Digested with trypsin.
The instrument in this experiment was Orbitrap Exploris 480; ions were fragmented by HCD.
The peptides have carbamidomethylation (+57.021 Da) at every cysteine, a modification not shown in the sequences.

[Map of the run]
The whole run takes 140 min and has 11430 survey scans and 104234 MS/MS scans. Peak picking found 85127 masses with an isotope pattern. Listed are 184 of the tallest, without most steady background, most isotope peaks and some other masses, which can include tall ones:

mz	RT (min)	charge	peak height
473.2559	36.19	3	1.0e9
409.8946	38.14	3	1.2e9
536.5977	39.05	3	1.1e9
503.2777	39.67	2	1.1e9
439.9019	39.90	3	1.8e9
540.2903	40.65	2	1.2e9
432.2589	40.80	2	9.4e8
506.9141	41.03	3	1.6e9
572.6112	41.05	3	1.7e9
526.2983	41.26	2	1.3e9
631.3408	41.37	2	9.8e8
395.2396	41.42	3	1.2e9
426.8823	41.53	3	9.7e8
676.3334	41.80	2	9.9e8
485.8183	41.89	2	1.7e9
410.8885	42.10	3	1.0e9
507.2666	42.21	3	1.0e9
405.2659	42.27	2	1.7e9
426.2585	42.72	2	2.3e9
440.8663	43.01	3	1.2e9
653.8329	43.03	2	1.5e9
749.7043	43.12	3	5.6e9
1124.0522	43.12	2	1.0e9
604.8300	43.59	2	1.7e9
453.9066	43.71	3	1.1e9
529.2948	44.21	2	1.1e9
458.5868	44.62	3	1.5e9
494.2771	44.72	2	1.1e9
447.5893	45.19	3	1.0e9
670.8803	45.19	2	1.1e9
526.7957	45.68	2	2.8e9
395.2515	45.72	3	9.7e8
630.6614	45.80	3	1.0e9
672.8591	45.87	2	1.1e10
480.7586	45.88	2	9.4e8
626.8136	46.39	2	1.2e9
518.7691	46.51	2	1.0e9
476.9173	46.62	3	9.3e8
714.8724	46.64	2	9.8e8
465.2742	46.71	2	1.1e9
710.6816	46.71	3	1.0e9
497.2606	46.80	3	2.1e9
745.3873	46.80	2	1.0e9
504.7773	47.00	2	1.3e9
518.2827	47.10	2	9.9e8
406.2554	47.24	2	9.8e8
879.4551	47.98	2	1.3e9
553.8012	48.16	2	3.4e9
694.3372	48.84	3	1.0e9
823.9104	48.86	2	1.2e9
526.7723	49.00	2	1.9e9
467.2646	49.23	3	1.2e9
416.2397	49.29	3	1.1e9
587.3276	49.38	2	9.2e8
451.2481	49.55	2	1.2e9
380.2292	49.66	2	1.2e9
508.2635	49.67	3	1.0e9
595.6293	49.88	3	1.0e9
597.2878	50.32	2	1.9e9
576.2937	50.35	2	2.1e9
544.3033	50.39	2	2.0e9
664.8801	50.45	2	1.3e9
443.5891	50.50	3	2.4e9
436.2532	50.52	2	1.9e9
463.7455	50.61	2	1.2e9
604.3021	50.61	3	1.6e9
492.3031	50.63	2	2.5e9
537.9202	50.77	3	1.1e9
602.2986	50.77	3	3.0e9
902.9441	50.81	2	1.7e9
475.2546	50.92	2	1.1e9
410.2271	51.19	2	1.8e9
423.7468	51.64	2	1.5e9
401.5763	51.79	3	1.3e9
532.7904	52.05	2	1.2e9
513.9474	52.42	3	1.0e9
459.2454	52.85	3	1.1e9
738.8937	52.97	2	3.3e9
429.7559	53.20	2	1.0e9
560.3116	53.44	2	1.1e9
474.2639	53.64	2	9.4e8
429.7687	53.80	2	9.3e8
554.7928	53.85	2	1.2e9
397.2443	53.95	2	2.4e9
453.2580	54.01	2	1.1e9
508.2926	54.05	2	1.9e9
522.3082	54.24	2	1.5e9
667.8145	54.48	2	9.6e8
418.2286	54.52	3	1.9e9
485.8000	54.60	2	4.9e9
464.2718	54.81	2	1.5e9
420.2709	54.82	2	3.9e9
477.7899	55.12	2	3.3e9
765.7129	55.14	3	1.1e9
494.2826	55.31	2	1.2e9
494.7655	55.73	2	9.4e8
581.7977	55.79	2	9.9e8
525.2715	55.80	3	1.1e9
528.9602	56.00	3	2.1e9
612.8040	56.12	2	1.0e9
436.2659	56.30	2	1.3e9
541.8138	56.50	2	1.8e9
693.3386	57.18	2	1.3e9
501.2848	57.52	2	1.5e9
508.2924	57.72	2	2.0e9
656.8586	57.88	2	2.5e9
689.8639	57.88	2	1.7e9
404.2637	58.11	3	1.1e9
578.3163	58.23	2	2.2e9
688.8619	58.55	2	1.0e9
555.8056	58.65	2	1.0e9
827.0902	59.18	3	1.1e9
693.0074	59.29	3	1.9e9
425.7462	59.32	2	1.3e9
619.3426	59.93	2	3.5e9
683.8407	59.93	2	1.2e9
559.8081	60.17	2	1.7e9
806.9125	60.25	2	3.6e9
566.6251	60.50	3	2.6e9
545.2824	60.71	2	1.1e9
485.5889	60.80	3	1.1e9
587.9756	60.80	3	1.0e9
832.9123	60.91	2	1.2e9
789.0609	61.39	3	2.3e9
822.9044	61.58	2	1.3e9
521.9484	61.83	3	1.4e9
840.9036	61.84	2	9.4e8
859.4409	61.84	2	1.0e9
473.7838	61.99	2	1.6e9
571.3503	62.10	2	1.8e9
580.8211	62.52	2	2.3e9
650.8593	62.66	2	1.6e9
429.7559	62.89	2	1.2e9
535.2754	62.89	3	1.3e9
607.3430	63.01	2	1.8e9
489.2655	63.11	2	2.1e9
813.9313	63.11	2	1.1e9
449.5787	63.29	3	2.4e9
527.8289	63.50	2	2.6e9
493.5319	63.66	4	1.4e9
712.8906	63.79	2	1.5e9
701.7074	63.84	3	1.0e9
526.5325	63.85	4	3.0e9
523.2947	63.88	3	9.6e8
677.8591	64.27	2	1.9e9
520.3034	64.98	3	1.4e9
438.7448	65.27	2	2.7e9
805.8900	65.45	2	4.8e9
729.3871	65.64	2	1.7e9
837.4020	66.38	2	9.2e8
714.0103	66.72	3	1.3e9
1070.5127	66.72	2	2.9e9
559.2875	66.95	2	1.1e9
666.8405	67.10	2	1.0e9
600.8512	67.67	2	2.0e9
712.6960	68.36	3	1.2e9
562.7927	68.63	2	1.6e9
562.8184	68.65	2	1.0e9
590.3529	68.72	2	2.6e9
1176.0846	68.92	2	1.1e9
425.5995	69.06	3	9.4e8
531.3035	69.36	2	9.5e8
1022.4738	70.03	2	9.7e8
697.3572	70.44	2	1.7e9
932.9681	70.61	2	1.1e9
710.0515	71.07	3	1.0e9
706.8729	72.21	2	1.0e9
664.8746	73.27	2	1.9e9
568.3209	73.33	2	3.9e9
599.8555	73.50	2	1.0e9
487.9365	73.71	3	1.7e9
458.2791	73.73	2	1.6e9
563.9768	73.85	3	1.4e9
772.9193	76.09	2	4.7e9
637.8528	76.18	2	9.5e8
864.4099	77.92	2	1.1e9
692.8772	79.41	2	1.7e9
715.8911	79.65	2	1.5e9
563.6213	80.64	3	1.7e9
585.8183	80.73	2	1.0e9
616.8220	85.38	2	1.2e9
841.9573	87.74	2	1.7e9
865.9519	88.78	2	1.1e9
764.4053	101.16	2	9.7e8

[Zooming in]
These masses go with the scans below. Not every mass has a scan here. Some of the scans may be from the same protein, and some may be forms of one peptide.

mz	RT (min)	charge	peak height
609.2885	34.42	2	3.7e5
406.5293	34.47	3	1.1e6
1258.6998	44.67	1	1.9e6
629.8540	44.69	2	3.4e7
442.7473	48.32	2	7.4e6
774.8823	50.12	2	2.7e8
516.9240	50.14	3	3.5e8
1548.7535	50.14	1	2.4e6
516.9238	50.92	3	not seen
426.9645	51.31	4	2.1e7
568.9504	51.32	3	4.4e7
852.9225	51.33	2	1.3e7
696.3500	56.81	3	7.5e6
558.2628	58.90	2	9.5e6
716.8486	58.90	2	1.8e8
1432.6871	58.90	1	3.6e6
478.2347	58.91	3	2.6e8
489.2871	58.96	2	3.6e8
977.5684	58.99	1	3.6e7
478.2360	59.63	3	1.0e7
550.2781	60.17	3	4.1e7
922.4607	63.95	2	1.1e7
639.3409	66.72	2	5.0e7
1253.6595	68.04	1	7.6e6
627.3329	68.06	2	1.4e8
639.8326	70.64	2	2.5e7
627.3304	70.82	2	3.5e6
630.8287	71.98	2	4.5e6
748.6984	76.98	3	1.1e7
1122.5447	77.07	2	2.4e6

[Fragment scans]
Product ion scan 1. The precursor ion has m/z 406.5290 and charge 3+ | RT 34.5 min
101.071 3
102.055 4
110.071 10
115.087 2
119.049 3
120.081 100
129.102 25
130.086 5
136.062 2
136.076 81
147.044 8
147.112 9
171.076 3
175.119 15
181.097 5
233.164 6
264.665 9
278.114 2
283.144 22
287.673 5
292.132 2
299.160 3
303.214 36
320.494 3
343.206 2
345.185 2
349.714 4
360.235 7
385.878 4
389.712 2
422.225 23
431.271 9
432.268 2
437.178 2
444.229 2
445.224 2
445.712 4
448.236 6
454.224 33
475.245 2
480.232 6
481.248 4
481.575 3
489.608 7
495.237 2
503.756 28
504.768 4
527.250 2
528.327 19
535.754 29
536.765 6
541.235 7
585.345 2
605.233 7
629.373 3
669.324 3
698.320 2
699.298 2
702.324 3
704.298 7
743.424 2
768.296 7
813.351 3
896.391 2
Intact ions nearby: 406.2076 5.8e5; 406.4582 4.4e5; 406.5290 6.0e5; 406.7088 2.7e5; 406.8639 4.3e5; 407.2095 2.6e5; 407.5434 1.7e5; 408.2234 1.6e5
Matched peaks:
m/z 175.119: y1 +R
m/z 303.214: y2 +K
m/z 287.673: y4^2 +RD
m/z 345.185: y5^2 +D
m/z 454.224: y7^2 +AM[+15.9949]
m/z 535.754: y8^2 +Y
m/z 422.225: y7-CH4SO^2
m/z 445.224: y7-H2O^2
m/z 445.712: y7-NH3^2
m/z 503.756: y8-CH4SO^2
m/z 283.144: a2
m/z 120.081: imm(F)
m/z 136.076: imm(Y)
Top candidate: FYAM[+15.9949]DRDKR 99%

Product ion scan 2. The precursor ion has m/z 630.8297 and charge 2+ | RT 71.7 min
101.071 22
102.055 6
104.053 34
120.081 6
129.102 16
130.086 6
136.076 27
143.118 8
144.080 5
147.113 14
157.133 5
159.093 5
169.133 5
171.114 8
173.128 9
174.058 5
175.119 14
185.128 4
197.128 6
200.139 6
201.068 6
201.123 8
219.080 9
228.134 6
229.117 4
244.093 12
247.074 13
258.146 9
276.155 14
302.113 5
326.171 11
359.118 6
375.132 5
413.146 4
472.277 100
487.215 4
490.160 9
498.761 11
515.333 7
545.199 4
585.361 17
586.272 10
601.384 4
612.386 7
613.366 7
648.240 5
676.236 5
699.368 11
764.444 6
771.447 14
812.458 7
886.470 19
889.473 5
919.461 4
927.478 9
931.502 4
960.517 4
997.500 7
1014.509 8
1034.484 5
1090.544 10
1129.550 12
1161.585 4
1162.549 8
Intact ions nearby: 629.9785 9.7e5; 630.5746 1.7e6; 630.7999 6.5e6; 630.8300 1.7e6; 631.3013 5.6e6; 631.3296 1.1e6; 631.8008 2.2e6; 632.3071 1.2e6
Matched peaks:
m/z 147.113: y1 +K
m/z 487.215: y5
m/z 699.368: y7 +LV
m/z 812.458: y8 +L
m/z 927.478: y9 +D
m/z 1090.544: y10 +Y
m/z 1161.585: y11 +A
m/z 171.114: b2 +VA
m/z 129.102: y1-H2O
m/z 130.086: y1-NH3
m/z 143.118: a2
m/z 102.055: imm(E)
m/z 136.076: imm(Y)
Top candidate: VAYDLLVN[-17.0265]GEGK 70%; else another sequence or form 30%

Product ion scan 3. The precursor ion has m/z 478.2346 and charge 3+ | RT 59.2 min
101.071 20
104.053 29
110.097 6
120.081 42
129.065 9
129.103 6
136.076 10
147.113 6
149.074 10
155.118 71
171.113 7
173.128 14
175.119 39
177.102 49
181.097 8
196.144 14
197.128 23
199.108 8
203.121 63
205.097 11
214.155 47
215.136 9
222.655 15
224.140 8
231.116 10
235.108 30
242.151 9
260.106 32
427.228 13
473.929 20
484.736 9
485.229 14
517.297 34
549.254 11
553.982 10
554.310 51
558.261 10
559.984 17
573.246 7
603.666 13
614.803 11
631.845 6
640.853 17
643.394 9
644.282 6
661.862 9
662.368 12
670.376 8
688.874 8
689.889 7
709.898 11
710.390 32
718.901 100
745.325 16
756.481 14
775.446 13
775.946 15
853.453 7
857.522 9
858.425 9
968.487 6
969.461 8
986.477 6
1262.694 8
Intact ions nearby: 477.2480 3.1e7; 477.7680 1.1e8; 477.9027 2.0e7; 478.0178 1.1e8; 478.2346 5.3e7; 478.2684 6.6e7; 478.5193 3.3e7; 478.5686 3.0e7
Matched peaks:
m/z 147.113: y1 +K
m/z 573.246: y4 +HCE
m/z 644.282: y5 +A
m/z 745.325: y6 +T
m/z 986.477: y8 +QL
m/z 558.261: y9^2 +E
m/z 614.803: y10^2 +I
m/z 205.097: b2 +GF
m/z 129.103: y1-H2O
m/z 484.736: y8-H2O^2
m/z 485.229: y8-NH3^2
m/z 549.254: y9-H2O^2
m/z 177.102: a2
m/z 101.071: imm(Q)
m/z 120.081: imm(F)
Top candidate: GFIEQLTAHCEK 99%

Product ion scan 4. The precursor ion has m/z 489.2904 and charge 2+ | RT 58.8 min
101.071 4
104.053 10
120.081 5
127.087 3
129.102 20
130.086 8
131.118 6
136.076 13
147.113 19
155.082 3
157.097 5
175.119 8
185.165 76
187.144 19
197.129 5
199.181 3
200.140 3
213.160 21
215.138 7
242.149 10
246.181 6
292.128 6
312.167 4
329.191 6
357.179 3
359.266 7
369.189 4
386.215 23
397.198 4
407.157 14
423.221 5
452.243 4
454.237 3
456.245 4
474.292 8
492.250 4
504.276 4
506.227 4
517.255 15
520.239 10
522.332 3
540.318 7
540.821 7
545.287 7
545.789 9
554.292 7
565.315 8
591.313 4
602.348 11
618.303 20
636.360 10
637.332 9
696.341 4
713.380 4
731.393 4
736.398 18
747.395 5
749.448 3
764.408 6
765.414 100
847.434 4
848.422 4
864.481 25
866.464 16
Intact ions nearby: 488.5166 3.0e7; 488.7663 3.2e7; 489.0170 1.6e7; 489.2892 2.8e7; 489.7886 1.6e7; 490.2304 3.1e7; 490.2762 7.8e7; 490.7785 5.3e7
Matched peaks:
m/z 147.113: y1 +K
m/z 246.181: y2 +V
m/z 359.266: y3 +L
m/z 474.292: y4 +D
m/z 602.348: y5 +Q
m/z 765.414: y6 +Y
m/z 864.481: y7 +V
m/z 213.160: b2 +IV
m/z 504.276: b4 +YQ
m/z 129.102: y1-H2O
m/z 130.086: y1-NH3
m/z 185.165: a2
m/z 292.128: internal-YQ
m/z 357.179: internal-QDL
m/z 407.157: internal-YQD
m/z 456.245: internal-QDLV
m/z 506.227: internal-VYQD
m/z 520.239: internal-YQDL
m/z 101.071: imm(Q)
m/z 136.076: imm(Y)
Top candidate: IVYQDLVK 90%
Probable co-eluting peptide: LKDAHPGSTVTILTMGPGR, 4+, precursor 488.52. Ions: y1 175.119, y3 329.191, y4 386.215, y5 517.255, y6 618.303

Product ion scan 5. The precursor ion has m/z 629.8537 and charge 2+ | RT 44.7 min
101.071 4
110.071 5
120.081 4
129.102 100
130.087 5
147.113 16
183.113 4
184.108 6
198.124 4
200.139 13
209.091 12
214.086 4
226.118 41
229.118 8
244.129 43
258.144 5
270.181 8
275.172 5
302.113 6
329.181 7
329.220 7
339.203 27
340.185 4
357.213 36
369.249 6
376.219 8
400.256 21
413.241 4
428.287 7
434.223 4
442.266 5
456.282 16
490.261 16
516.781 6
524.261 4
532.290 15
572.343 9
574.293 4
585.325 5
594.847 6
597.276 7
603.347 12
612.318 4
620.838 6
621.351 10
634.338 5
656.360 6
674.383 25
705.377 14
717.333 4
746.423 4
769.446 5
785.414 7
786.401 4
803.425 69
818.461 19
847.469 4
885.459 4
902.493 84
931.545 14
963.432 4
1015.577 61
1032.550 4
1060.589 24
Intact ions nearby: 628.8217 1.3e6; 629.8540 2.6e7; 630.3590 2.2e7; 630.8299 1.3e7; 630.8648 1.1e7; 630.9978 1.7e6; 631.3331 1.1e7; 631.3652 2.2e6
Matched peaks:
m/z 147.113: y1 +K
m/z 275.172: y2 +Q
m/z 376.219: y3 +T
m/z 490.261: y4 +N
m/z 603.347: y5 +I
m/z 674.383: y6 +A
m/z 803.425: y7 +E
m/z 902.493: y8 +V
m/z 1015.577: y9 +L
m/z 572.343: y10^2 +K
m/z 244.129: b2 +DK
m/z 357.213: b3 +L
m/z 456.282: b4 +V
m/z 585.325: b5 +E
m/z 656.360: b6 +A
m/z 769.446: b7 +I
m/z 129.102: y1-H2O
m/z 130.087: y1-NH3
m/z 258.144: y2-NH3
m/z 329.181: y6-NH3^2
m/z 785.414: y7-H2O
m/z 786.401: y7-NH3
m/z 885.459: y8-NH3
m/z 226.118: b2-H2O
m/z 339.203: b3-H2O
m/z 340.185: b3-NH3
m/z 329.220: a3
m/z 428.287: a4
m/z 229.118: internal-VE
m/z 413.241: internal-LVEA
m/z 101.071: imm(Q)
Top candidate: DKLVEAINTQK 99%
Probable co-eluting peptide: AKEIIATVSAEK, 2+, precursor 630.36. Ions: b2 200.139, y4 434.223, b4 442.266, y6 634.338, y7 705.377, y8 818.461, y9 931.545, y10 1060.589

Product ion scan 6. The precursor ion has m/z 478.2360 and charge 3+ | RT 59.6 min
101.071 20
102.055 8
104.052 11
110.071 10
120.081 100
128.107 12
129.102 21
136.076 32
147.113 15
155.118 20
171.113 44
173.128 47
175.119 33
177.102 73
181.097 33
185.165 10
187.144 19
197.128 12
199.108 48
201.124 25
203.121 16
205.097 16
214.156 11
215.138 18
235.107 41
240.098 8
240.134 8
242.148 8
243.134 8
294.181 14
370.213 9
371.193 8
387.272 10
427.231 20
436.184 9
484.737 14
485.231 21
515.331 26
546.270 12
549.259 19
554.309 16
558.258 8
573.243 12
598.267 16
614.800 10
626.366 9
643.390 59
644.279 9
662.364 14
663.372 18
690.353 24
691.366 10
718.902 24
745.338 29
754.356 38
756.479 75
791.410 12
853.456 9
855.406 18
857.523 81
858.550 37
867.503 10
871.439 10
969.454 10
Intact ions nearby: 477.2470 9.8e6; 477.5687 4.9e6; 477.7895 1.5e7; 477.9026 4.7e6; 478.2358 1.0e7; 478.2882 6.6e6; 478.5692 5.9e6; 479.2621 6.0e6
The same precursor as scan 3 and at about the same time. The peaks in common include that scan's b2, y1, y4, y5, y9^2 and y10^2.
Matched peaks:
m/z 147.113: y1 +K
m/z 436.184: y3 +CE
m/z 573.243: y4 +H
m/z 644.279: y5 +A
m/z 558.258: y9^2
m/z 614.800: y10^2 +I
m/z 205.097: b2 +GF
m/z 129.102: y1-H2O
m/z 484.737: y8-H2O^2
m/z 549.259: y9-H2O^2
m/z 177.102: a2
m/z 371.193: internal-IEQ
m/z 101.071: imm(Q)
m/z 102.055: imm(E)
m/z 110.071: imm(H)
m/z 120.081: imm(F)
Top candidate: GFIEQLTAHCEK 99%
Probable co-eluting peptide: PTIQQLVR, 2+, precursor 477.79. Ions: y1 175.119, b2 199.108, y3 387.272, y4 515.331, y5 643.390, y7 857.523

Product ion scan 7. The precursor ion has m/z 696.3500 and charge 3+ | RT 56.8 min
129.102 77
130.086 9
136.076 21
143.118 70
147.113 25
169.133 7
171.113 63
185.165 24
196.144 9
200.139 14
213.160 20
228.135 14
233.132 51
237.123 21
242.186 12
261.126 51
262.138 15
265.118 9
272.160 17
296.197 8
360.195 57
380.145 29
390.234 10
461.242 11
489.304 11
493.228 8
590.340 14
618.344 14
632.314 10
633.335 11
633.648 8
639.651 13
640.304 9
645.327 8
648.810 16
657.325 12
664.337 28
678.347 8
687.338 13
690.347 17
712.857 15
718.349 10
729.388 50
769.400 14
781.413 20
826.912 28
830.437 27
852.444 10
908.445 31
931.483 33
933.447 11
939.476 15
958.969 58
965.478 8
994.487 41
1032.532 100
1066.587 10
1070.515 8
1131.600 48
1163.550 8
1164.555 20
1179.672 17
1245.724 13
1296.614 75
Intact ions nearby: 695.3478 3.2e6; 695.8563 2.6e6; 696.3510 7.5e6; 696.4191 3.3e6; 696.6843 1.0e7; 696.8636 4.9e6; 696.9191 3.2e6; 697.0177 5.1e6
Matched peaks:
m/z 147.113: y1 +K
m/z 262.138: y2 +D
m/z 390.234: y3 +K
m/z 489.304: y4 +V
m/z 618.344: y5 +E
m/z 781.413: y6 +Y
m/z 852.444: y7 +A
m/z 939.476: y8 +S
m/z 1070.515: y9 +M
m/z 1296.614: y11 +PE
m/z 648.810: y11^2
m/z 712.857: y12^2 +K
m/z 769.400: y13^2 +L
m/z 826.912: y14^2 +D
m/z 908.445: y15^2 +Y
m/z 958.969: y16^2 +T
m/z 639.651: y16^3
m/z 994.487: y17^2 +A
m/z 171.113: b2 +VA
m/z 272.160: b3 +T
m/z 129.102: y1-H2O
m/z 130.086: y1-NH3
m/z 645.327: b6-H2O
m/z 143.118: a2
m/z 690.347: precursor-H2O^3
m/z 237.123: internal-TY-CO
m/z 242.186: internal-LK
m/z 265.118: internal-TY
m/z 380.145: internal-TYD
m/z 493.228: internal-TYDL
m/z 136.076: imm(Y)
Top candidate: VATYDLKPEMSAYEVKDK 99%
Probable co-eluting peptide: M[+15.9949]LVTTTPTIEGGR, 2+, precursor 696.36. Ions: b2 261.126, b3 360.195, b4 461.242, y7 729.388, y8 830.437, y9 931.483, y10 1032.532, y11 1131.600

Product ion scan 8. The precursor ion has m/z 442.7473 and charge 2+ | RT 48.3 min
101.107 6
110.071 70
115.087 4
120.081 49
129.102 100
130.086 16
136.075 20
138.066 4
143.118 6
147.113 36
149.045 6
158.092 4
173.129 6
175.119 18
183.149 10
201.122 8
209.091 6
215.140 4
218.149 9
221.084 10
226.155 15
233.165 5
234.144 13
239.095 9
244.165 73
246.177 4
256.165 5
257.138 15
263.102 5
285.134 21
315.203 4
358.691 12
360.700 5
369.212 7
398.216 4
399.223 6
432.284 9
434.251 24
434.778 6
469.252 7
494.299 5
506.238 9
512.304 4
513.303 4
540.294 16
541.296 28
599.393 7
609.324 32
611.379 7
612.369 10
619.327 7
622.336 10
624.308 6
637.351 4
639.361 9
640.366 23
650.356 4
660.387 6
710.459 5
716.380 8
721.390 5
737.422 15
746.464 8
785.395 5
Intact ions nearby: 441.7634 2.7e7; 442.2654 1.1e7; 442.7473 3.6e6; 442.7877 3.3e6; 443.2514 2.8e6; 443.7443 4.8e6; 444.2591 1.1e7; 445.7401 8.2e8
Matched peaks:
m/z 147.113: y1 +K
m/z 234.144: y2 +S
m/z 494.299: y4 +FL
m/z 609.324: y5 +D
m/z 737.422: y6 +K
m/z 369.212: y6^2
m/z 129.102: y1-H2O
m/z 130.086: y1-NH3
m/z 360.700: y6-NH3^2
m/z 101.107: imm(K)
m/z 120.081: imm(F)
Top candidate: FKDFLSK 80%; else another sequence or form 20%
Probable co-eluting peptide: HFLAAVPK, 2+, precursor 441.76. Ions: y2 244.165, b2 285.134, b3 398.216, b4 469.252, b5 540.294, b6 639.361

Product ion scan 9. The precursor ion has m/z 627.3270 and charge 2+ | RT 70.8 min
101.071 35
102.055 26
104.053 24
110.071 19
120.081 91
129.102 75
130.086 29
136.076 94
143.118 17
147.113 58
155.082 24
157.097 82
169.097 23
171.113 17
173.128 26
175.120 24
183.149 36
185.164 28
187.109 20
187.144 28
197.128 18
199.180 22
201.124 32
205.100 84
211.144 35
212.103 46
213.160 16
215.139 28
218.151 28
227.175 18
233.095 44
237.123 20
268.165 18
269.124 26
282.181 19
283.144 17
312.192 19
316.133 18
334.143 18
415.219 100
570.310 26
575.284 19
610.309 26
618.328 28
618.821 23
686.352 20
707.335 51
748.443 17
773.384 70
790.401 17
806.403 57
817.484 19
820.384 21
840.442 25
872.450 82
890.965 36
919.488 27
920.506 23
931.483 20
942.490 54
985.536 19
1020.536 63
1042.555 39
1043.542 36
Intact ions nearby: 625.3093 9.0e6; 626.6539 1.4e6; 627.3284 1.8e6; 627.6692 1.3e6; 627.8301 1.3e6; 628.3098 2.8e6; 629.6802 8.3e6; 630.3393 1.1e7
Matched peaks:
m/z 147.113: y1 +K
m/z 218.151: y2 +A
m/z 686.352: y6
m/z 773.384: y7 +S
m/z 872.450: y8 +V
m/z 985.536: y9 +I
m/z 1042.555: y10 +G
m/z 570.310: y11^2 +P
m/z 212.103: b2 +NP
m/z 269.124: b3 +G
m/z 129.102: y1-H2O
m/z 130.086: y1-NH3
m/z 201.124: y2-NH3
m/z 618.328: precursor-H2O^2
m/z 618.821: precursor-NH3^2
m/z 268.165: internal-PGI
m/z 120.081: imm(F)
m/z 136.076: imm(Y)
Top candidate: NPGIVSAFSYAK 99%

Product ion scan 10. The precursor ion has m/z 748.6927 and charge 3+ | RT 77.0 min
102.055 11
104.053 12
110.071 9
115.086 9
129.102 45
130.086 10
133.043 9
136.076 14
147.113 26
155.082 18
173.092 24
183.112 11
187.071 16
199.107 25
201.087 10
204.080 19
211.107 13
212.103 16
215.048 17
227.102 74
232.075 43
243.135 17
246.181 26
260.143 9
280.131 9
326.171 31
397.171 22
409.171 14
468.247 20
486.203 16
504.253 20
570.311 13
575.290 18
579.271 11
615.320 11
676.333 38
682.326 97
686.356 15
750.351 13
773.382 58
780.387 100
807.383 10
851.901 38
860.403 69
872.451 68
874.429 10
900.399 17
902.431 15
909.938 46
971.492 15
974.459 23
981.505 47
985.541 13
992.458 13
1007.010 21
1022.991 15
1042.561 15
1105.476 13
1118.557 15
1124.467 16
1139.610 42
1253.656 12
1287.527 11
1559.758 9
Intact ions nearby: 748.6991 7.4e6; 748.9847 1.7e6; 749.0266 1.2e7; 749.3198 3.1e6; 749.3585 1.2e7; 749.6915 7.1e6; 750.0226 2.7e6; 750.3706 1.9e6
Against scan 9, the neutral mass is about 990.42 Da heavier. Shared peaks include that scan's y1, y6, y7, y8, y9, y10 and y11^2.
Matched peaks:
m/z 147.113: y1 +K
m/z 468.247: y4 +SYA
m/z 615.320: y5 +F
m/z 686.356: y6 +A
m/z 773.382: y7 +S
m/z 872.451: y8 +V
m/z 985.541: y9 +I
m/z 1042.561: y10 +G
m/z 1139.610: y11 +P
m/z 570.311: y11^2
m/z 1253.656: y12 +N
m/z 971.492: y18^2
m/z 1007.010: y19^2 +A
m/z 232.075: b2 +AC
m/z 1105.476: b10
m/z 129.102: y1-H2O
m/z 130.086: y1-NH3
m/z 204.080: a2
m/z 104.053: imm(M)
m/z 133.043: imm(C(cam))
m/z 136.076: imm(Y)
Top candidate: ACADNSIMKNPGIVSAFSYAK 90%

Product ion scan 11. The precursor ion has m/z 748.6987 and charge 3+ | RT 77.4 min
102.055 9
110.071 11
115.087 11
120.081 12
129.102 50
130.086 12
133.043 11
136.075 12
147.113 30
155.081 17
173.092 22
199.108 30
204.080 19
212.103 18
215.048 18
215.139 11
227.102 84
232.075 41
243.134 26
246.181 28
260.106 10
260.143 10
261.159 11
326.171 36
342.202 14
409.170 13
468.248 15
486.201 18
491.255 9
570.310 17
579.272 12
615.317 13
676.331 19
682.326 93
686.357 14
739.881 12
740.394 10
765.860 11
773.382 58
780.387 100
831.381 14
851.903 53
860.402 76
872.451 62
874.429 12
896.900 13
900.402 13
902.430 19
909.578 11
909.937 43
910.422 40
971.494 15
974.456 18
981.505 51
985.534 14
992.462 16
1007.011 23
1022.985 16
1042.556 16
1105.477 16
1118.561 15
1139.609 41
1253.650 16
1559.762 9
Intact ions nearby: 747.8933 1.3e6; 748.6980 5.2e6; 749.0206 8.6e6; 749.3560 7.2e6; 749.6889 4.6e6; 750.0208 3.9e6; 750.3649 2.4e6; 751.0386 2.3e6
Same precursor as scan 10 and at about the same time. Recurring here: scan 10's y8, y9, y10, y11, y11^2, y12, y18^2 and y19^2.
Matched peaks:
m/z 147.113: y1 +K
m/z 468.248: y4 +SYA
m/z 615.317: y5 +F
m/z 686.357: y6 +A
m/z 773.382: y7 +S
m/z 872.451: y8 +V
m/z 985.534: y9 +I
m/z 1042.556: y10 +G
m/z 1139.609: y11 +P
m/z 570.310: y11^2
m/z 1253.650: y12 +N
m/z 971.494: y18^2
m/z 1007.011: y19^2 +A
m/z 232.075: b2 +AC
m/z 1105.477: b10
m/z 129.102: y1-H2O
m/z 130.086: y1-NH3
m/z 204.080: a2
m/z 120.081: imm(F)
m/z 133.043: imm(C(cam))
m/z 136.075: imm(Y)
Top candidate: ACADNSIMKNPGIVSAFSYAK 99%

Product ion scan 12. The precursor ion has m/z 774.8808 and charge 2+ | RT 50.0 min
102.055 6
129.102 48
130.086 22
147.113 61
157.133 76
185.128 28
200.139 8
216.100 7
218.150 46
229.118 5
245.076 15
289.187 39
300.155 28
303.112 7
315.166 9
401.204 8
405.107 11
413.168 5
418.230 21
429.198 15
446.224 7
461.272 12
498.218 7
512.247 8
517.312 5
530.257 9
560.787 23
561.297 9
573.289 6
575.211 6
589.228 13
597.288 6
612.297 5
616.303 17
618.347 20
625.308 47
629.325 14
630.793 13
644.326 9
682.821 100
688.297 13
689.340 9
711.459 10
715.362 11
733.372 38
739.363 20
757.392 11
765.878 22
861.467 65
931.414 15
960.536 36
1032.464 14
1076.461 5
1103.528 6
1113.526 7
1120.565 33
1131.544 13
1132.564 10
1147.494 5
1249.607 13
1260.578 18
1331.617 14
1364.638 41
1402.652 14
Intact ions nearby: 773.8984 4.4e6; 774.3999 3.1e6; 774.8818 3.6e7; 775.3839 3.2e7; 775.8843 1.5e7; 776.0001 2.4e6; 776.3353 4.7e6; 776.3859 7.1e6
Matched peaks:
m/z 147.113: y1 +K
m/z 218.150: y2 +A
m/z 289.187: y3 +A
m/z 418.230: y4 +E
m/z 618.347: y6 +TV
m/z 733.372: y7 +D
m/z 861.467: y8 +K
m/z 960.536: y9 +V
m/z 1120.565: y10 +C
m/z 560.787: y10^2
m/z 1249.607: y11 +E
m/z 625.308: y11^2
m/z 1364.638: y12 +D
m/z 682.821: y12^2
m/z 739.363: y13^2 +I
m/z 185.128: b2 +AI
m/z 300.155: b3 +D
m/z 429.198: b4 +E
m/z 589.228: b5 +C
m/z 688.297: b6 +V
m/z 931.414: b8 +KD
m/z 1032.464: b9 +T
m/z 1131.544: b10 +V
m/z 1260.578: b11 +E
m/z 630.793: b11^2
m/z 1331.617: b12 +A
m/z 1402.652: b13 +A
m/z 129.102: y1-H2O
m/z 130.086: y1-NH3
m/z 200.139: y2-H2O
m/z 401.204: y4-NH3
m/z 715.362: y7-H2O
m/z 616.303: y11-H2O^2
m/z 1113.526: b10-H2O
m/z 157.133: a2
m/z 765.878: precursor-H2O^2
m/z 229.118: internal-ID
m/z 245.076: internal-DE
m/z 405.107: internal-DEC
m/z 102.055: imm(E)
Top candidate: AIDECVKDTVEAAK 99%

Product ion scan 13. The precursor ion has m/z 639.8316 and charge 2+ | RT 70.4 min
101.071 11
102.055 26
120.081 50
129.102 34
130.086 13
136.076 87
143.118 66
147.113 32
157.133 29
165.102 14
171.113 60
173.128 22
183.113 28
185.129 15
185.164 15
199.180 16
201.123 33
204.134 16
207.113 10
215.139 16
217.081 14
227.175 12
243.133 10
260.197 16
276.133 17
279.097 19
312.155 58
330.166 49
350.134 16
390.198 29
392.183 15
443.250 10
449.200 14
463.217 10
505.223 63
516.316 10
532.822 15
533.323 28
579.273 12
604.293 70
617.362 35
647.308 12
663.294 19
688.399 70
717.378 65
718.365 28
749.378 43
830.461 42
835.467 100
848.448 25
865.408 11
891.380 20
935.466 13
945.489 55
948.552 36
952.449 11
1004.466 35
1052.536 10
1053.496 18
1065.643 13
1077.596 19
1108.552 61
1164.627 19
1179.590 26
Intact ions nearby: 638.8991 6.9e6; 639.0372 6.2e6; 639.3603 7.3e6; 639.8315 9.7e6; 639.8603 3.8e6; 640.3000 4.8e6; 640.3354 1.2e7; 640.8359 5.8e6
Matched peaks:
m/z 147.113: y1 +K
m/z 204.134: y2 +G
m/z 390.198: y4 +GE
m/z 505.223: y5 +N[+0.9840]
m/z 604.293: y6 +V
m/z 717.378: y7 +L
m/z 830.461: y8 +L
m/z 945.489: y9 +D
m/z 1108.552: y10 +Y
m/z 1179.590: y11 +A
m/z 171.113: b2 +VA
m/z 449.200: b4 +YD
m/z 129.102: y1-H2O
m/z 130.086: y1-NH3
m/z 143.118: a2
m/z 350.134: internal-AYD
m/z 392.183: internal-YDL
m/z 463.217: internal-AYDL
m/z 102.055: imm(E)
m/z 136.076: imm(Y)
Top candidate: VAYDLLVN[+0.9840]GEGK 99%

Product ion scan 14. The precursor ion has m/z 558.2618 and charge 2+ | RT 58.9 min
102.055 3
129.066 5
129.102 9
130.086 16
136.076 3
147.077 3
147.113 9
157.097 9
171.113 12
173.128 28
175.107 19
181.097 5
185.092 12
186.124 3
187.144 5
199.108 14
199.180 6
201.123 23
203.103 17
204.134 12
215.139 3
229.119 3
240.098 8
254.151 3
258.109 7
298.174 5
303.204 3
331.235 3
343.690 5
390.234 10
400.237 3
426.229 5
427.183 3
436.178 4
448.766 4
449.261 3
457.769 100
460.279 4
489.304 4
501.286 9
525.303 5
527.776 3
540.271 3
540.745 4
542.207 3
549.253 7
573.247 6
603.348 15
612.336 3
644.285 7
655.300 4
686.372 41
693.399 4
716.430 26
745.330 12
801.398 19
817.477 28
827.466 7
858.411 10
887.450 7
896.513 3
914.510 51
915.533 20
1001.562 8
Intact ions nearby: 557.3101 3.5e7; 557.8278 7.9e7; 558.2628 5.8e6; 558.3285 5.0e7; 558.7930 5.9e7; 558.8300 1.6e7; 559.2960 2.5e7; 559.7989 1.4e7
Compared with scan 3, the neutral mass is about 317.17 Da lighter. The two peak together, so the shorter may have broken off the longer in the ion source. Recurring here: that scan's y1, y4, y5 and y6.
Matched peaks:
m/z 147.113: y1 +K
m/z 436.178: y3 +CE
m/z 573.247: y4 +H
m/z 644.285: y5 +A
m/z 745.330: y6 +T
m/z 858.411: y7 +L
m/z 258.109: b2 +EQ
m/z 129.102: y1-H2O
m/z 130.086: y1-NH3
m/z 240.098: b2-H2O
m/z 102.055: a1
m/z 549.253: precursor-H2O^2
Top candidate: EQLTAHCEK 90%

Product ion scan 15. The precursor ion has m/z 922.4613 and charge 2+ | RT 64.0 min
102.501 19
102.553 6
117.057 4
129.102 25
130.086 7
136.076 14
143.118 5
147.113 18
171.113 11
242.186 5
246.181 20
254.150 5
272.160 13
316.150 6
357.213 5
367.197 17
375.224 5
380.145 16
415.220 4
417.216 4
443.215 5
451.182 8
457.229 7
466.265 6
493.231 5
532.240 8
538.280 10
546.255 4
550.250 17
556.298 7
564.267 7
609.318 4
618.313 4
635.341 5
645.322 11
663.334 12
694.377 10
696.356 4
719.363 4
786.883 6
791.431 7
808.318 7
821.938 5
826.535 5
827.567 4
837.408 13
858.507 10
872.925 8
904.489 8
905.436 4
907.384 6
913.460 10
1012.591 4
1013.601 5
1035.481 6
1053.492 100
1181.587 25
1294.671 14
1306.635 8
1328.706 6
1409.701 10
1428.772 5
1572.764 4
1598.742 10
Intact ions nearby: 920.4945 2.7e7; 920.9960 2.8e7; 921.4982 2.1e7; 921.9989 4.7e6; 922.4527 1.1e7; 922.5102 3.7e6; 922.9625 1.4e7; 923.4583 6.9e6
Relative to scan 7, the neutral mass is about 243.12 Da lighter. Recurring here: that scan's b2, b3 and y1. Moved by the same mass: that scan's y4 to 246.181 (y2 here), y5 to 375.224 (y3 here), y7 to 609.318 (y5 here), y8 to 696.356 (y6 here), y11 to 1053.492 (y9 here).
Matched peaks:
m/z 147.113: y1 +K
m/z 246.181: y2 +V
m/z 375.224: y3 +E
m/z 609.318: y5 +AY
m/z 696.356: y6 +S
m/z 1053.492: y9 +PEM
m/z 1181.587: y10 +K
m/z 1294.671: y11 +L
m/z 1409.701: y12 +D
m/z 1572.764: y13 +Y
m/z 786.883: y13^2
m/z 837.408: y14^2 +T
m/z 872.925: y15^2 +A
m/z 171.113: b2 +VA
m/z 272.160: b3 +T
m/z 550.250: b5 +YD
m/z 663.334: b6 +L
m/z 791.431: b7 +K
m/z 1306.635: b12
m/z 1598.742: b14 +YE
m/z 129.102: y1-H2O
m/z 130.086: y1-NH3
m/z 357.213: y3-H2O
m/z 1035.481: y9-H2O
m/z 254.150: b3-H2O
m/z 417.216: b4-H2O
m/z 532.240: b5-H2O
m/z 645.322: b6-H2O
m/z 143.118: a2
m/z 635.341: a6
m/z 913.460: precursor-H2O^2
m/z 242.186: internal-LK
m/z 380.145: internal-TYD
m/z 451.182: internal-ATYD
m/z 493.231: internal-TYDL
m/z 136.076: imm(Y)
Top candidate: VATYDLKPEMSAYEVK 99%

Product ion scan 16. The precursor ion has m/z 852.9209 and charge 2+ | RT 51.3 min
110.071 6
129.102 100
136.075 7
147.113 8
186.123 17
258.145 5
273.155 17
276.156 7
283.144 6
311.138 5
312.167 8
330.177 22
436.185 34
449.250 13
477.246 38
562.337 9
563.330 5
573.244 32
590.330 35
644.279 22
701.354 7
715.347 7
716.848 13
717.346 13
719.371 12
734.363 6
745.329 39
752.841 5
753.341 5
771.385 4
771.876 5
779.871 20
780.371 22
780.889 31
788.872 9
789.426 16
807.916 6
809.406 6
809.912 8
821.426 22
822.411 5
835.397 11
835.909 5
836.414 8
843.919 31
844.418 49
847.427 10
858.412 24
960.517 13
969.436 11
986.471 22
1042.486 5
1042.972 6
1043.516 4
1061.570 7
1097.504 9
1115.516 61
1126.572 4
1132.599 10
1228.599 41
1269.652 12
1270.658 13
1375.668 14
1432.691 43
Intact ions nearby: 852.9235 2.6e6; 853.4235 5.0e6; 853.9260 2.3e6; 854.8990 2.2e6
Compared with scan 6, the neutral mass is about 272.14 Da heavier. Recurring here: that scan's y1, y3, y4 and y5. Shifted by that mass: that scan's b2 to 477.246 (b5 here).
Matched peaks:
m/z 147.113: y1 +K
m/z 276.156: y2 +E
m/z 436.185: y3 +C
m/z 573.244: y4 +H
m/z 644.279: y5 +A
m/z 745.329: y6 +T
m/z 858.412: y7 +L
m/z 986.471: y8 +Q
m/z 1115.516: y9 +E
m/z 1228.599: y10 +I
m/z 1375.668: y11 +F
m/z 1432.691: y12 +G
m/z 716.848: y12^2
m/z 780.889: y13^2 +K
m/z 809.406: y14^2 +G
m/z 273.155: b3 +SGK
m/z 330.177: b4 +G
m/z 477.246: b5 +F
m/z 590.330: b6 +I
m/z 719.371: b7 +E
m/z 847.427: b8 +Q
m/z 960.517: b9 +L
m/z 1061.570: b10 +T
m/z 1132.599: b11 +A
m/z 1269.652: b12 +H
m/z 715.347: b13^2 +C
m/z 779.871: b14^2 +E
m/z 129.102: y1-H2O
m/z 258.145: y2-H2O
m/z 969.436: y8-NH3
m/z 1097.504: y9-H2O
m/z 312.167: b4-H2O
m/z 449.250: a5
m/z 562.337: a6
m/z 843.919: precursor-H2O^2
m/z 186.123: internal-GK
m/z 110.071: imm(H)
m/z 717.346: y12^2+i
m/z 780.371: b14^2+i
m/z 809.912: y14^2+i
m/z 844.418: precursor-H2O^2+i
m/z 1270.658: b12+i
Top candidate: SGKGFIEQLTAHCEK 99%

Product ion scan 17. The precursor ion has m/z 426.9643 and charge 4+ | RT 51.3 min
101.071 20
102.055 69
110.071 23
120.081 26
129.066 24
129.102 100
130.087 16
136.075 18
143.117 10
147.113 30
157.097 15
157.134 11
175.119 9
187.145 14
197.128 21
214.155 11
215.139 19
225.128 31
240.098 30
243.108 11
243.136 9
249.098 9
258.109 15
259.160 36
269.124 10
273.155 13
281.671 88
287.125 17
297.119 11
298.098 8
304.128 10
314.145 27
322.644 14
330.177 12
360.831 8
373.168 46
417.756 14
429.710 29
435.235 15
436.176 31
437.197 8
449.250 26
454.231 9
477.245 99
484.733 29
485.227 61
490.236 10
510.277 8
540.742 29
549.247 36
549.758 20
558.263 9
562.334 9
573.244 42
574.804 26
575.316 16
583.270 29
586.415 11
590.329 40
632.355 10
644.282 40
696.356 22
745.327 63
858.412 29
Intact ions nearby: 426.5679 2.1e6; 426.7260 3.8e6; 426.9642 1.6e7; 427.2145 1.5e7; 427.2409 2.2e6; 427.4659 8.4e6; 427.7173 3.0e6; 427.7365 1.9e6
Same neutral mass as scan 16, in a different charge state and at about the same time. Recurring here: that scan's b4, b5, b6, y1, y4, y5, y6 and y7.
Matched peaks:
m/z 147.113: y1 +K
m/z 573.244: y4 +HCE
m/z 287.125: y4^2
m/z 644.282: y5 +A
m/z 322.644: y5^2
m/z 745.327: y6 +T
m/z 373.168: y6^2
m/z 858.412: y7 +L
m/z 429.710: y7^2
m/z 558.263: y9^2 +EQ
m/z 273.155: b3 +SGK
m/z 330.177: b4 +G
m/z 477.245: b5 +F
m/z 590.329: b6 +I
m/z 129.102: y1-H2O
m/z 130.087: y1-NH3
m/z 484.733: y8-H2O^2
m/z 485.227: y8-NH3^2
m/z 449.250: a5
m/z 562.334: a6
m/z 187.145: internal-LT-CO
m/z 197.128: internal-LT-H2O
m/z 215.139: internal-LT
m/z 240.098: internal-EQ-H2O
m/z 243.136: internal-IE
m/z 258.109: internal-EQ
m/z 298.098: internal-HC
m/z 101.071: imm(Q)
m/z 102.055: imm(E)
m/z 110.071: imm(H)
m/z 120.081: imm(F)
Top candidate: SGKGFIEQLTAHCEK 99%

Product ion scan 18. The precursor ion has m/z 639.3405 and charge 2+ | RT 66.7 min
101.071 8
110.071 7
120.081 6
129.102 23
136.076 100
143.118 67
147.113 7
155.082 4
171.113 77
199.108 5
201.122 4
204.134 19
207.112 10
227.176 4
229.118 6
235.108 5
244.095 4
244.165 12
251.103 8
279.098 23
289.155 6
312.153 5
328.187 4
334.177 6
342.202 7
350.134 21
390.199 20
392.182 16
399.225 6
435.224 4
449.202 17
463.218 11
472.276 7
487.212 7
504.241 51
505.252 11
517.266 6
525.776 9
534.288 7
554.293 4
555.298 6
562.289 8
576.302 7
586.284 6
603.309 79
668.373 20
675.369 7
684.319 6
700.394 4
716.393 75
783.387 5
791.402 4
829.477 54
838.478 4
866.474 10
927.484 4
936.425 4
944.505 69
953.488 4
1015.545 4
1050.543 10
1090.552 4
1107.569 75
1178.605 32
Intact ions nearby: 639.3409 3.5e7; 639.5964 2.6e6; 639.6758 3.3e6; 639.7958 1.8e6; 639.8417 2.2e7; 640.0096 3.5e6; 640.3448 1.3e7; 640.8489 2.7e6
Against scan 13, the neutral mass is about 0.98 Da lighter. The peaks in common include that scan's b2, b4, y1, y2 and y4. Moved by the same mass: scan 13's y5 to 504.241, y6 to 603.309, y7 to 716.393, y8 to 829.477, y9 to 944.505.
Matched peaks:
m/z 147.113: y1 +K
m/z 204.134: y2 +G
m/z 390.199: y4 +GE
m/z 504.241: y5 +N
m/z 603.309: y6 +V
m/z 716.393: y7 +L
m/z 829.477: y8 +L
m/z 944.505: y9 +D
m/z 1107.569: y10 +Y
m/z 554.293: y10^2
m/z 1178.605: y11 +A
m/z 171.113: b2 +VA
m/z 334.177: b3 +Y
m/z 449.202: b4 +D
m/z 562.289: b5 +L
m/z 675.369: b6 +L
m/z 129.102: y1-H2O
m/z 487.212: y5-NH3
m/z 586.284: y6-NH3
m/z 143.118: a2
m/z 534.288: a5
m/z 201.122: internal-DL-CO
m/z 207.112: internal-AY-CO
m/z 227.176: internal-LL
m/z 229.118: internal-DL
m/z 235.108: internal-AY
m/z 244.095: internal-GEG
m/z 251.103: internal-YD-CO
m/z 279.098: internal-YD
m/z 342.202: internal-DLL
m/z 350.134: internal-AYD
m/z 392.182: internal-YDL
m/z 463.218: internal-AYDL
m/z 136.076: imm(Y)
Top candidate: VAYDLLVNGEGK 99%
Probable co-eluting peptide: ERPATLPTPGIVTDGTKY, 3+, precursor 639.34. Ions: b6 668.373, y6 684.319, y7 783.387, b8 866.474, y9 953.488, y10 1050.543

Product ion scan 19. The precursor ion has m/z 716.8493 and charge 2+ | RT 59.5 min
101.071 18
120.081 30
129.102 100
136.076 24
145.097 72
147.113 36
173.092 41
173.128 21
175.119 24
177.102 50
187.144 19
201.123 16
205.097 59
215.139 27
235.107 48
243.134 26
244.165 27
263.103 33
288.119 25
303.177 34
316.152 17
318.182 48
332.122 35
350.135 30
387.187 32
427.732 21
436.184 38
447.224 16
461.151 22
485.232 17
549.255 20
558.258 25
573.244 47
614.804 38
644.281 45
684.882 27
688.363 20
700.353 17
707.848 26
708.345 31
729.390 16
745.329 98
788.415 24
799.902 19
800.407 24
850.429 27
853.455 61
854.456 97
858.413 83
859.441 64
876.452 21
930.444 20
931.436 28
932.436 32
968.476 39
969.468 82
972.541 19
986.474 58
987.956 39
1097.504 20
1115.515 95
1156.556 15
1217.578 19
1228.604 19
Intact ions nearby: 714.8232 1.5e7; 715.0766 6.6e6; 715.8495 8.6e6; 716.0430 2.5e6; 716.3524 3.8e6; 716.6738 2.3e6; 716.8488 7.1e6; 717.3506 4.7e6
Same neutral mass as scan 3, in a different charge state and at about the same time. Shared peaks include scan 3's b2, y1, y4, y5, y6, y8, y9^2 and y10^2.
Matched peaks:
m/z 147.113: y1 +K
m/z 436.184: y3 +CE
m/z 573.244: y4 +H
m/z 644.281: y5 +A
m/z 745.329: y6 +T
m/z 858.413: y7 +L
m/z 986.474: y8 +Q
m/z 1115.515: y9 +E
m/z 558.258: y9^2
m/z 1228.604: y10 +I
m/z 614.804: y10^2
m/z 205.097: b2 +GF
m/z 318.182: b3 +I
m/z 447.224: b4 +E
m/z 688.363: b6 +QL
m/z 129.102: y1-H2O
m/z 485.232: y8-NH3^2
m/z 1097.504: y9-H2O
m/z 549.255: y9-H2O^2
m/z 177.102: a2
m/z 707.848: precursor-H2O^2
m/z 145.097: internal-TA-CO
m/z 173.092: internal-TA
m/z 187.144: internal-LT-CO
m/z 215.139: internal-LT
m/z 243.134: internal-IE
m/z 101.071: imm(Q)
m/z 120.081: imm(F)
m/z 708.345: precursor-H2O^2+i
Top candidate: GFIEQLTAHCEK 99%

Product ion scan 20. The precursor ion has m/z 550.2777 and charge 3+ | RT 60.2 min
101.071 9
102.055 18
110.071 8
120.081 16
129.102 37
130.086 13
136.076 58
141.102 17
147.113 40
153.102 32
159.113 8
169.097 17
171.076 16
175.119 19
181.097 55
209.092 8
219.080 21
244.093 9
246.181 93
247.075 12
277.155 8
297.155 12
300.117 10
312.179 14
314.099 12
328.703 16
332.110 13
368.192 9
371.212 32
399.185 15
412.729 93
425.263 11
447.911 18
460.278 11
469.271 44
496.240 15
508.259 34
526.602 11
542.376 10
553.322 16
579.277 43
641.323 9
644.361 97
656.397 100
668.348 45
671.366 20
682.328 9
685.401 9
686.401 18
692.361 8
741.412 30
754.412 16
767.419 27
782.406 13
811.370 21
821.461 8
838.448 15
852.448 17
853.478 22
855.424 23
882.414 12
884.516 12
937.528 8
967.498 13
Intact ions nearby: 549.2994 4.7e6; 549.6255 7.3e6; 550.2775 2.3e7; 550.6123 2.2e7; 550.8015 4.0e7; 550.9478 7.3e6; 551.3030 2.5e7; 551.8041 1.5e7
Matched peaks:
m/z 175.119: y1 +R
m/z 312.179: y2 +H
m/z 425.263: y3 +I
m/z 553.322: y4 +Q
m/z 668.348: y5 +D
m/z 767.419: y6 +V
m/z 838.448: y7 +A
m/z 967.498: y8 +E
m/z 641.323: y10^2 +WQ
m/z 526.602: y13^3 +PAQ
m/z 169.097: b2 +AP
m/z 368.192: b4 +AQ
m/z 682.328: b6 +WQ
m/z 811.370: b7 +E
m/z 882.414: b8 +A
m/z 141.102: a2
m/z 101.071: imm(Q)
m/z 102.055: imm(E)
m/z 110.071: imm(H)
Top candidate: APAQWQEAVDQIHR 99%
Probable co-eluting peptide: ESDLPVIEAK, 2+, precursor 550.80. Ions: y1 147.113, b3 332.110, y4 460.278, y6 656.397, y8 884.516

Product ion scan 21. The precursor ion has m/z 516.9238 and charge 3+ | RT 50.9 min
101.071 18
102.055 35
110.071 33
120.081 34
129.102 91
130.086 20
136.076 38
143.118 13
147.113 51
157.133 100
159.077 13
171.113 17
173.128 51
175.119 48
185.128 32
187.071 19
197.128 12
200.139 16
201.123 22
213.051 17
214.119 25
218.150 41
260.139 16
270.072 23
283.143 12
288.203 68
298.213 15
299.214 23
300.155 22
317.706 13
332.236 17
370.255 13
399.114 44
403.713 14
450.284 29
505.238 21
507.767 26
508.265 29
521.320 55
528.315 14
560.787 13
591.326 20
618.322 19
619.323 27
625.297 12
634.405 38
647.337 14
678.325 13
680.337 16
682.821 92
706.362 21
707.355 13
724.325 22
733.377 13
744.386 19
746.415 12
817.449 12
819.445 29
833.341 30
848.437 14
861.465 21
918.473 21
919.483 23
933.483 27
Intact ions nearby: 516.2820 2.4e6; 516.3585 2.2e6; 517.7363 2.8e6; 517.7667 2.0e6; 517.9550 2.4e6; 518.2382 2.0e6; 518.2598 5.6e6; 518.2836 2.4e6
Same neutral mass as scan 12, at another charge. Shared peaks include that scan's b2, b3, y1, y2, y7, y8, y10^2 and y12^2.
Matched peaks:
m/z 147.113: y1 +K
m/z 218.150: y2 +A
m/z 733.377: y7
m/z 861.465: y8 +K
m/z 560.787: y10^2 +CV
m/z 682.821: y12^2 +DE
m/z 185.128: b2 +AI
m/z 300.155: b3 +D
m/z 129.102: y1-H2O
m/z 130.086: y1-NH3
m/z 200.139: y2-H2O
m/z 201.123: y2-NH3
m/z 157.133: a2
m/z 102.055: imm(E)
Top candidate: AIDECVKDTVEAAK 99%

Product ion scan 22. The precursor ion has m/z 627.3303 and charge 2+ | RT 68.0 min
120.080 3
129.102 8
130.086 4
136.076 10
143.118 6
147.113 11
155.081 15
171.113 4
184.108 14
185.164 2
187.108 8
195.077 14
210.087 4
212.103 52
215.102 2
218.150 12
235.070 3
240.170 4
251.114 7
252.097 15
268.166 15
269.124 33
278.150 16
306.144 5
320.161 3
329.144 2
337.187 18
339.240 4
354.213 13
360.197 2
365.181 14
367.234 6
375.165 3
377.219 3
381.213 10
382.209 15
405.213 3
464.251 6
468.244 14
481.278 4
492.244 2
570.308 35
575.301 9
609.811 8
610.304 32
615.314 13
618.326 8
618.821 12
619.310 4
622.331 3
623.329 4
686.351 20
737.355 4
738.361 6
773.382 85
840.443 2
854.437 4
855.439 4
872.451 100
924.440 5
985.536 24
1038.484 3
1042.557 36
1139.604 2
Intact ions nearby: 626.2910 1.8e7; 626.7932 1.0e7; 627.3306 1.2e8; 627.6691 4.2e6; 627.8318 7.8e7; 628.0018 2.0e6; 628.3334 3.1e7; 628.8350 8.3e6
Same precursor as scan 9, but 3 min earlier. Recurring here: that scan's y1, y2, y6, y7, y8, y9, y10 and y11^2.
Matched peaks:
m/z 147.113: y1 +K
m/z 218.150: y2 +A
m/z 381.213: y3 +Y
m/z 468.244: y4 +S
m/z 615.314: y5 +F
m/z 686.351: y6 +A
m/z 773.382: y7 +S
m/z 872.451: y8 +V
m/z 985.536: y9 +I
m/z 1042.557: y10 +G
m/z 1139.604: y11 +P
m/z 570.308: y11^2
m/z 212.103: b2 +NP
m/z 269.124: b3 +G
m/z 382.209: b4 +I
m/z 481.278: b5 +V
m/z 129.102: y1-H2O
m/z 130.086: y1-NH3
m/z 854.437: y8-H2O
m/z 195.077: b2-NH3
m/z 251.114: b3-H2O
m/z 252.097: b3-NH3
m/z 365.181: b4-NH3
m/z 464.251: b5-NH3
m/z 855.439: b9-H2O
m/z 184.108: a2
m/z 354.213: a4
m/z 618.326: precursor-H2O^2
m/z 618.821: precursor-NH3^2
m/z 143.118: internal-GI-CO
m/z 155.081: internal-PG
m/z 171.113: internal-GI
m/z 187.108: internal-VS
m/z 268.166: internal-PGI
m/z 306.144: internal-SAF
m/z 367.234: internal-PGIV
m/z 405.213: internal-VSAF
m/z 120.080: imm(F)
m/z 136.076: imm(Y)
Top candidate: NPGIVSAFSYAK 99%
Probable co-eluting peptide: DVNWDYVQGR, 2+, precursor 626.29. Ions: b2 215.102, b3 329.144, y3 360.197, y5 622.331, y6 737.355

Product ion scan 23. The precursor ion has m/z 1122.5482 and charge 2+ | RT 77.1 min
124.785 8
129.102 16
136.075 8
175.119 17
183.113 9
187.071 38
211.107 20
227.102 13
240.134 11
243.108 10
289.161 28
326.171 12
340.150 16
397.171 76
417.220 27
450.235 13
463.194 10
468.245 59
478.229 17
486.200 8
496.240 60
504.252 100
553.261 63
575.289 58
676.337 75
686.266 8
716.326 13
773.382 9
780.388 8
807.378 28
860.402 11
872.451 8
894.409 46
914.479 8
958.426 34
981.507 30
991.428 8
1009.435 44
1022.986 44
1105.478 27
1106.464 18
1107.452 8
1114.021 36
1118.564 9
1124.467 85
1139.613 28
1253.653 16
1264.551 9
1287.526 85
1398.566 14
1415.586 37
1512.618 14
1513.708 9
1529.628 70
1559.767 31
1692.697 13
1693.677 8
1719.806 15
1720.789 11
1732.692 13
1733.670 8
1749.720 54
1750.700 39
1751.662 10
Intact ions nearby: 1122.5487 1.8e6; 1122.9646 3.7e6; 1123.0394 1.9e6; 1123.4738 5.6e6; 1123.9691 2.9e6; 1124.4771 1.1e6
Same neutral mass as scan 11, at another charge and at about the same time. Shared peaks include scan 11's b10, y4, y7, y8, y11 and y12.
Matched peaks:
m/z 468.245: y4
m/z 773.382: y7 +SAF
m/z 872.451: y8 +V
m/z 1139.613: y11 +PGI
m/z 1253.653: y12 +N
m/z 991.428: b9
m/z 1105.478: b10 +N
m/z 129.102: y1-H2O
m/z 450.235: y4-H2O
m/z 1114.021: precursor-NH3^2
m/z 136.075: imm(Y)
Top candidate: ACADNSIMKNPGIVSAFSYAK 90%
Probable co-eluting peptide: EAPEVCPACLHPQAYFEVK, 2+, precursor 1123.02. Ions: y8 981.507, y9 1118.564, b11 1264.551, y13 1559.767, y14 1719.806

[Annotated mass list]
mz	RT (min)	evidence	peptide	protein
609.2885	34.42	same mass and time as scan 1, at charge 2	FYAM[+15.9949]DRDKR	gpmI
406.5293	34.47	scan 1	FYAM[+15.9949]DRDKR	gpmI
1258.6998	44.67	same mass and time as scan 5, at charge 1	DKLVEAINTQK	gpmI
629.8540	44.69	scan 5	DKLVEAINTQK	gpmI
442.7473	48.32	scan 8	FKDFLSK (uncertain)	-
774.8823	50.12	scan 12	AIDECVKDTVEAAK	gpmI
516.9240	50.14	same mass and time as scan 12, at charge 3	AIDECVKDTVEAAK	gpmI
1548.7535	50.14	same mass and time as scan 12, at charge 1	AIDECVKDTVEAAK	gpmI
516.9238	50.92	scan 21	AIDECVKDTVEAAK	gpmI
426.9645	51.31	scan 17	SGKGFIEQLTAHCEK	gpmI
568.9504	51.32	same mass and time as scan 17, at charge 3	SGKGFIEQLTAHCEK	gpmI
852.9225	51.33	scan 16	SGKGFIEQLTAHCEK	gpmI
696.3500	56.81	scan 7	VATYDLKPEMSAYEVKDK	gpmI
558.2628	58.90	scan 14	EQLTAHCEK	gpmI
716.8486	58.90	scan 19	GFIEQLTAHCEK	gpmI
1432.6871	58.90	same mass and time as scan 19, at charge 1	GFIEQLTAHCEK	gpmI
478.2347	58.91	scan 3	GFIEQLTAHCEK	gpmI
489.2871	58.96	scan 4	IVYQDLVK	gpmI
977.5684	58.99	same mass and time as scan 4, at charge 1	IVYQDLVK	gpmI
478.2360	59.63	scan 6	GFIEQLTAHCEK	gpmI
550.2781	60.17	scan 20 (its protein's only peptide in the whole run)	APAQWQEAVDQIHR	AAA family ATPase (A0AAQ0LQ53) (rests on one peptide)
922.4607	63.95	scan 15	VATYDLKPEMSAYEVK	gpmI
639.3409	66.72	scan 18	VAYDLLVNGEGK	gpmI
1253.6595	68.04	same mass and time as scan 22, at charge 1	NPGIVSAFSYAK	gpmI
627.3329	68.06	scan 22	NPGIVSAFSYAK	gpmI
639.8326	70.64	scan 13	VAYDLLVN[+0.9840]GEGK	gpmI
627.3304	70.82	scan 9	NPGIVSAFSYAK	gpmI
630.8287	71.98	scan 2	VAYDLLVN[-17.0265]GEGK (uncertain)	gpmI, if the peptide is right
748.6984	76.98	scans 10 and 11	ACADNSIMKNPGIVSAFSYAK	gpmI
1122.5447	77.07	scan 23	ACADNSIMKNPGIVSAFSYAK	gpmI

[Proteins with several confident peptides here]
- Scans 1, 3, 4, 5, 6, 7, 9, 10, 11, 12, 13, 14, 15, 16, 17, 18, 19, 21, 22 and 23: 12 peptides of 2,3-bisphosphoglycerate-independent phosphoglycerate mutase (gpmI, A0A6N2X3N5, Bacteroides intestinalis). These scans cover residues 73-80, 84-104, 158-172, 184-192, 198-209, 358-384 and 413-426 of its 504 residues. Scan 2 may belong here too.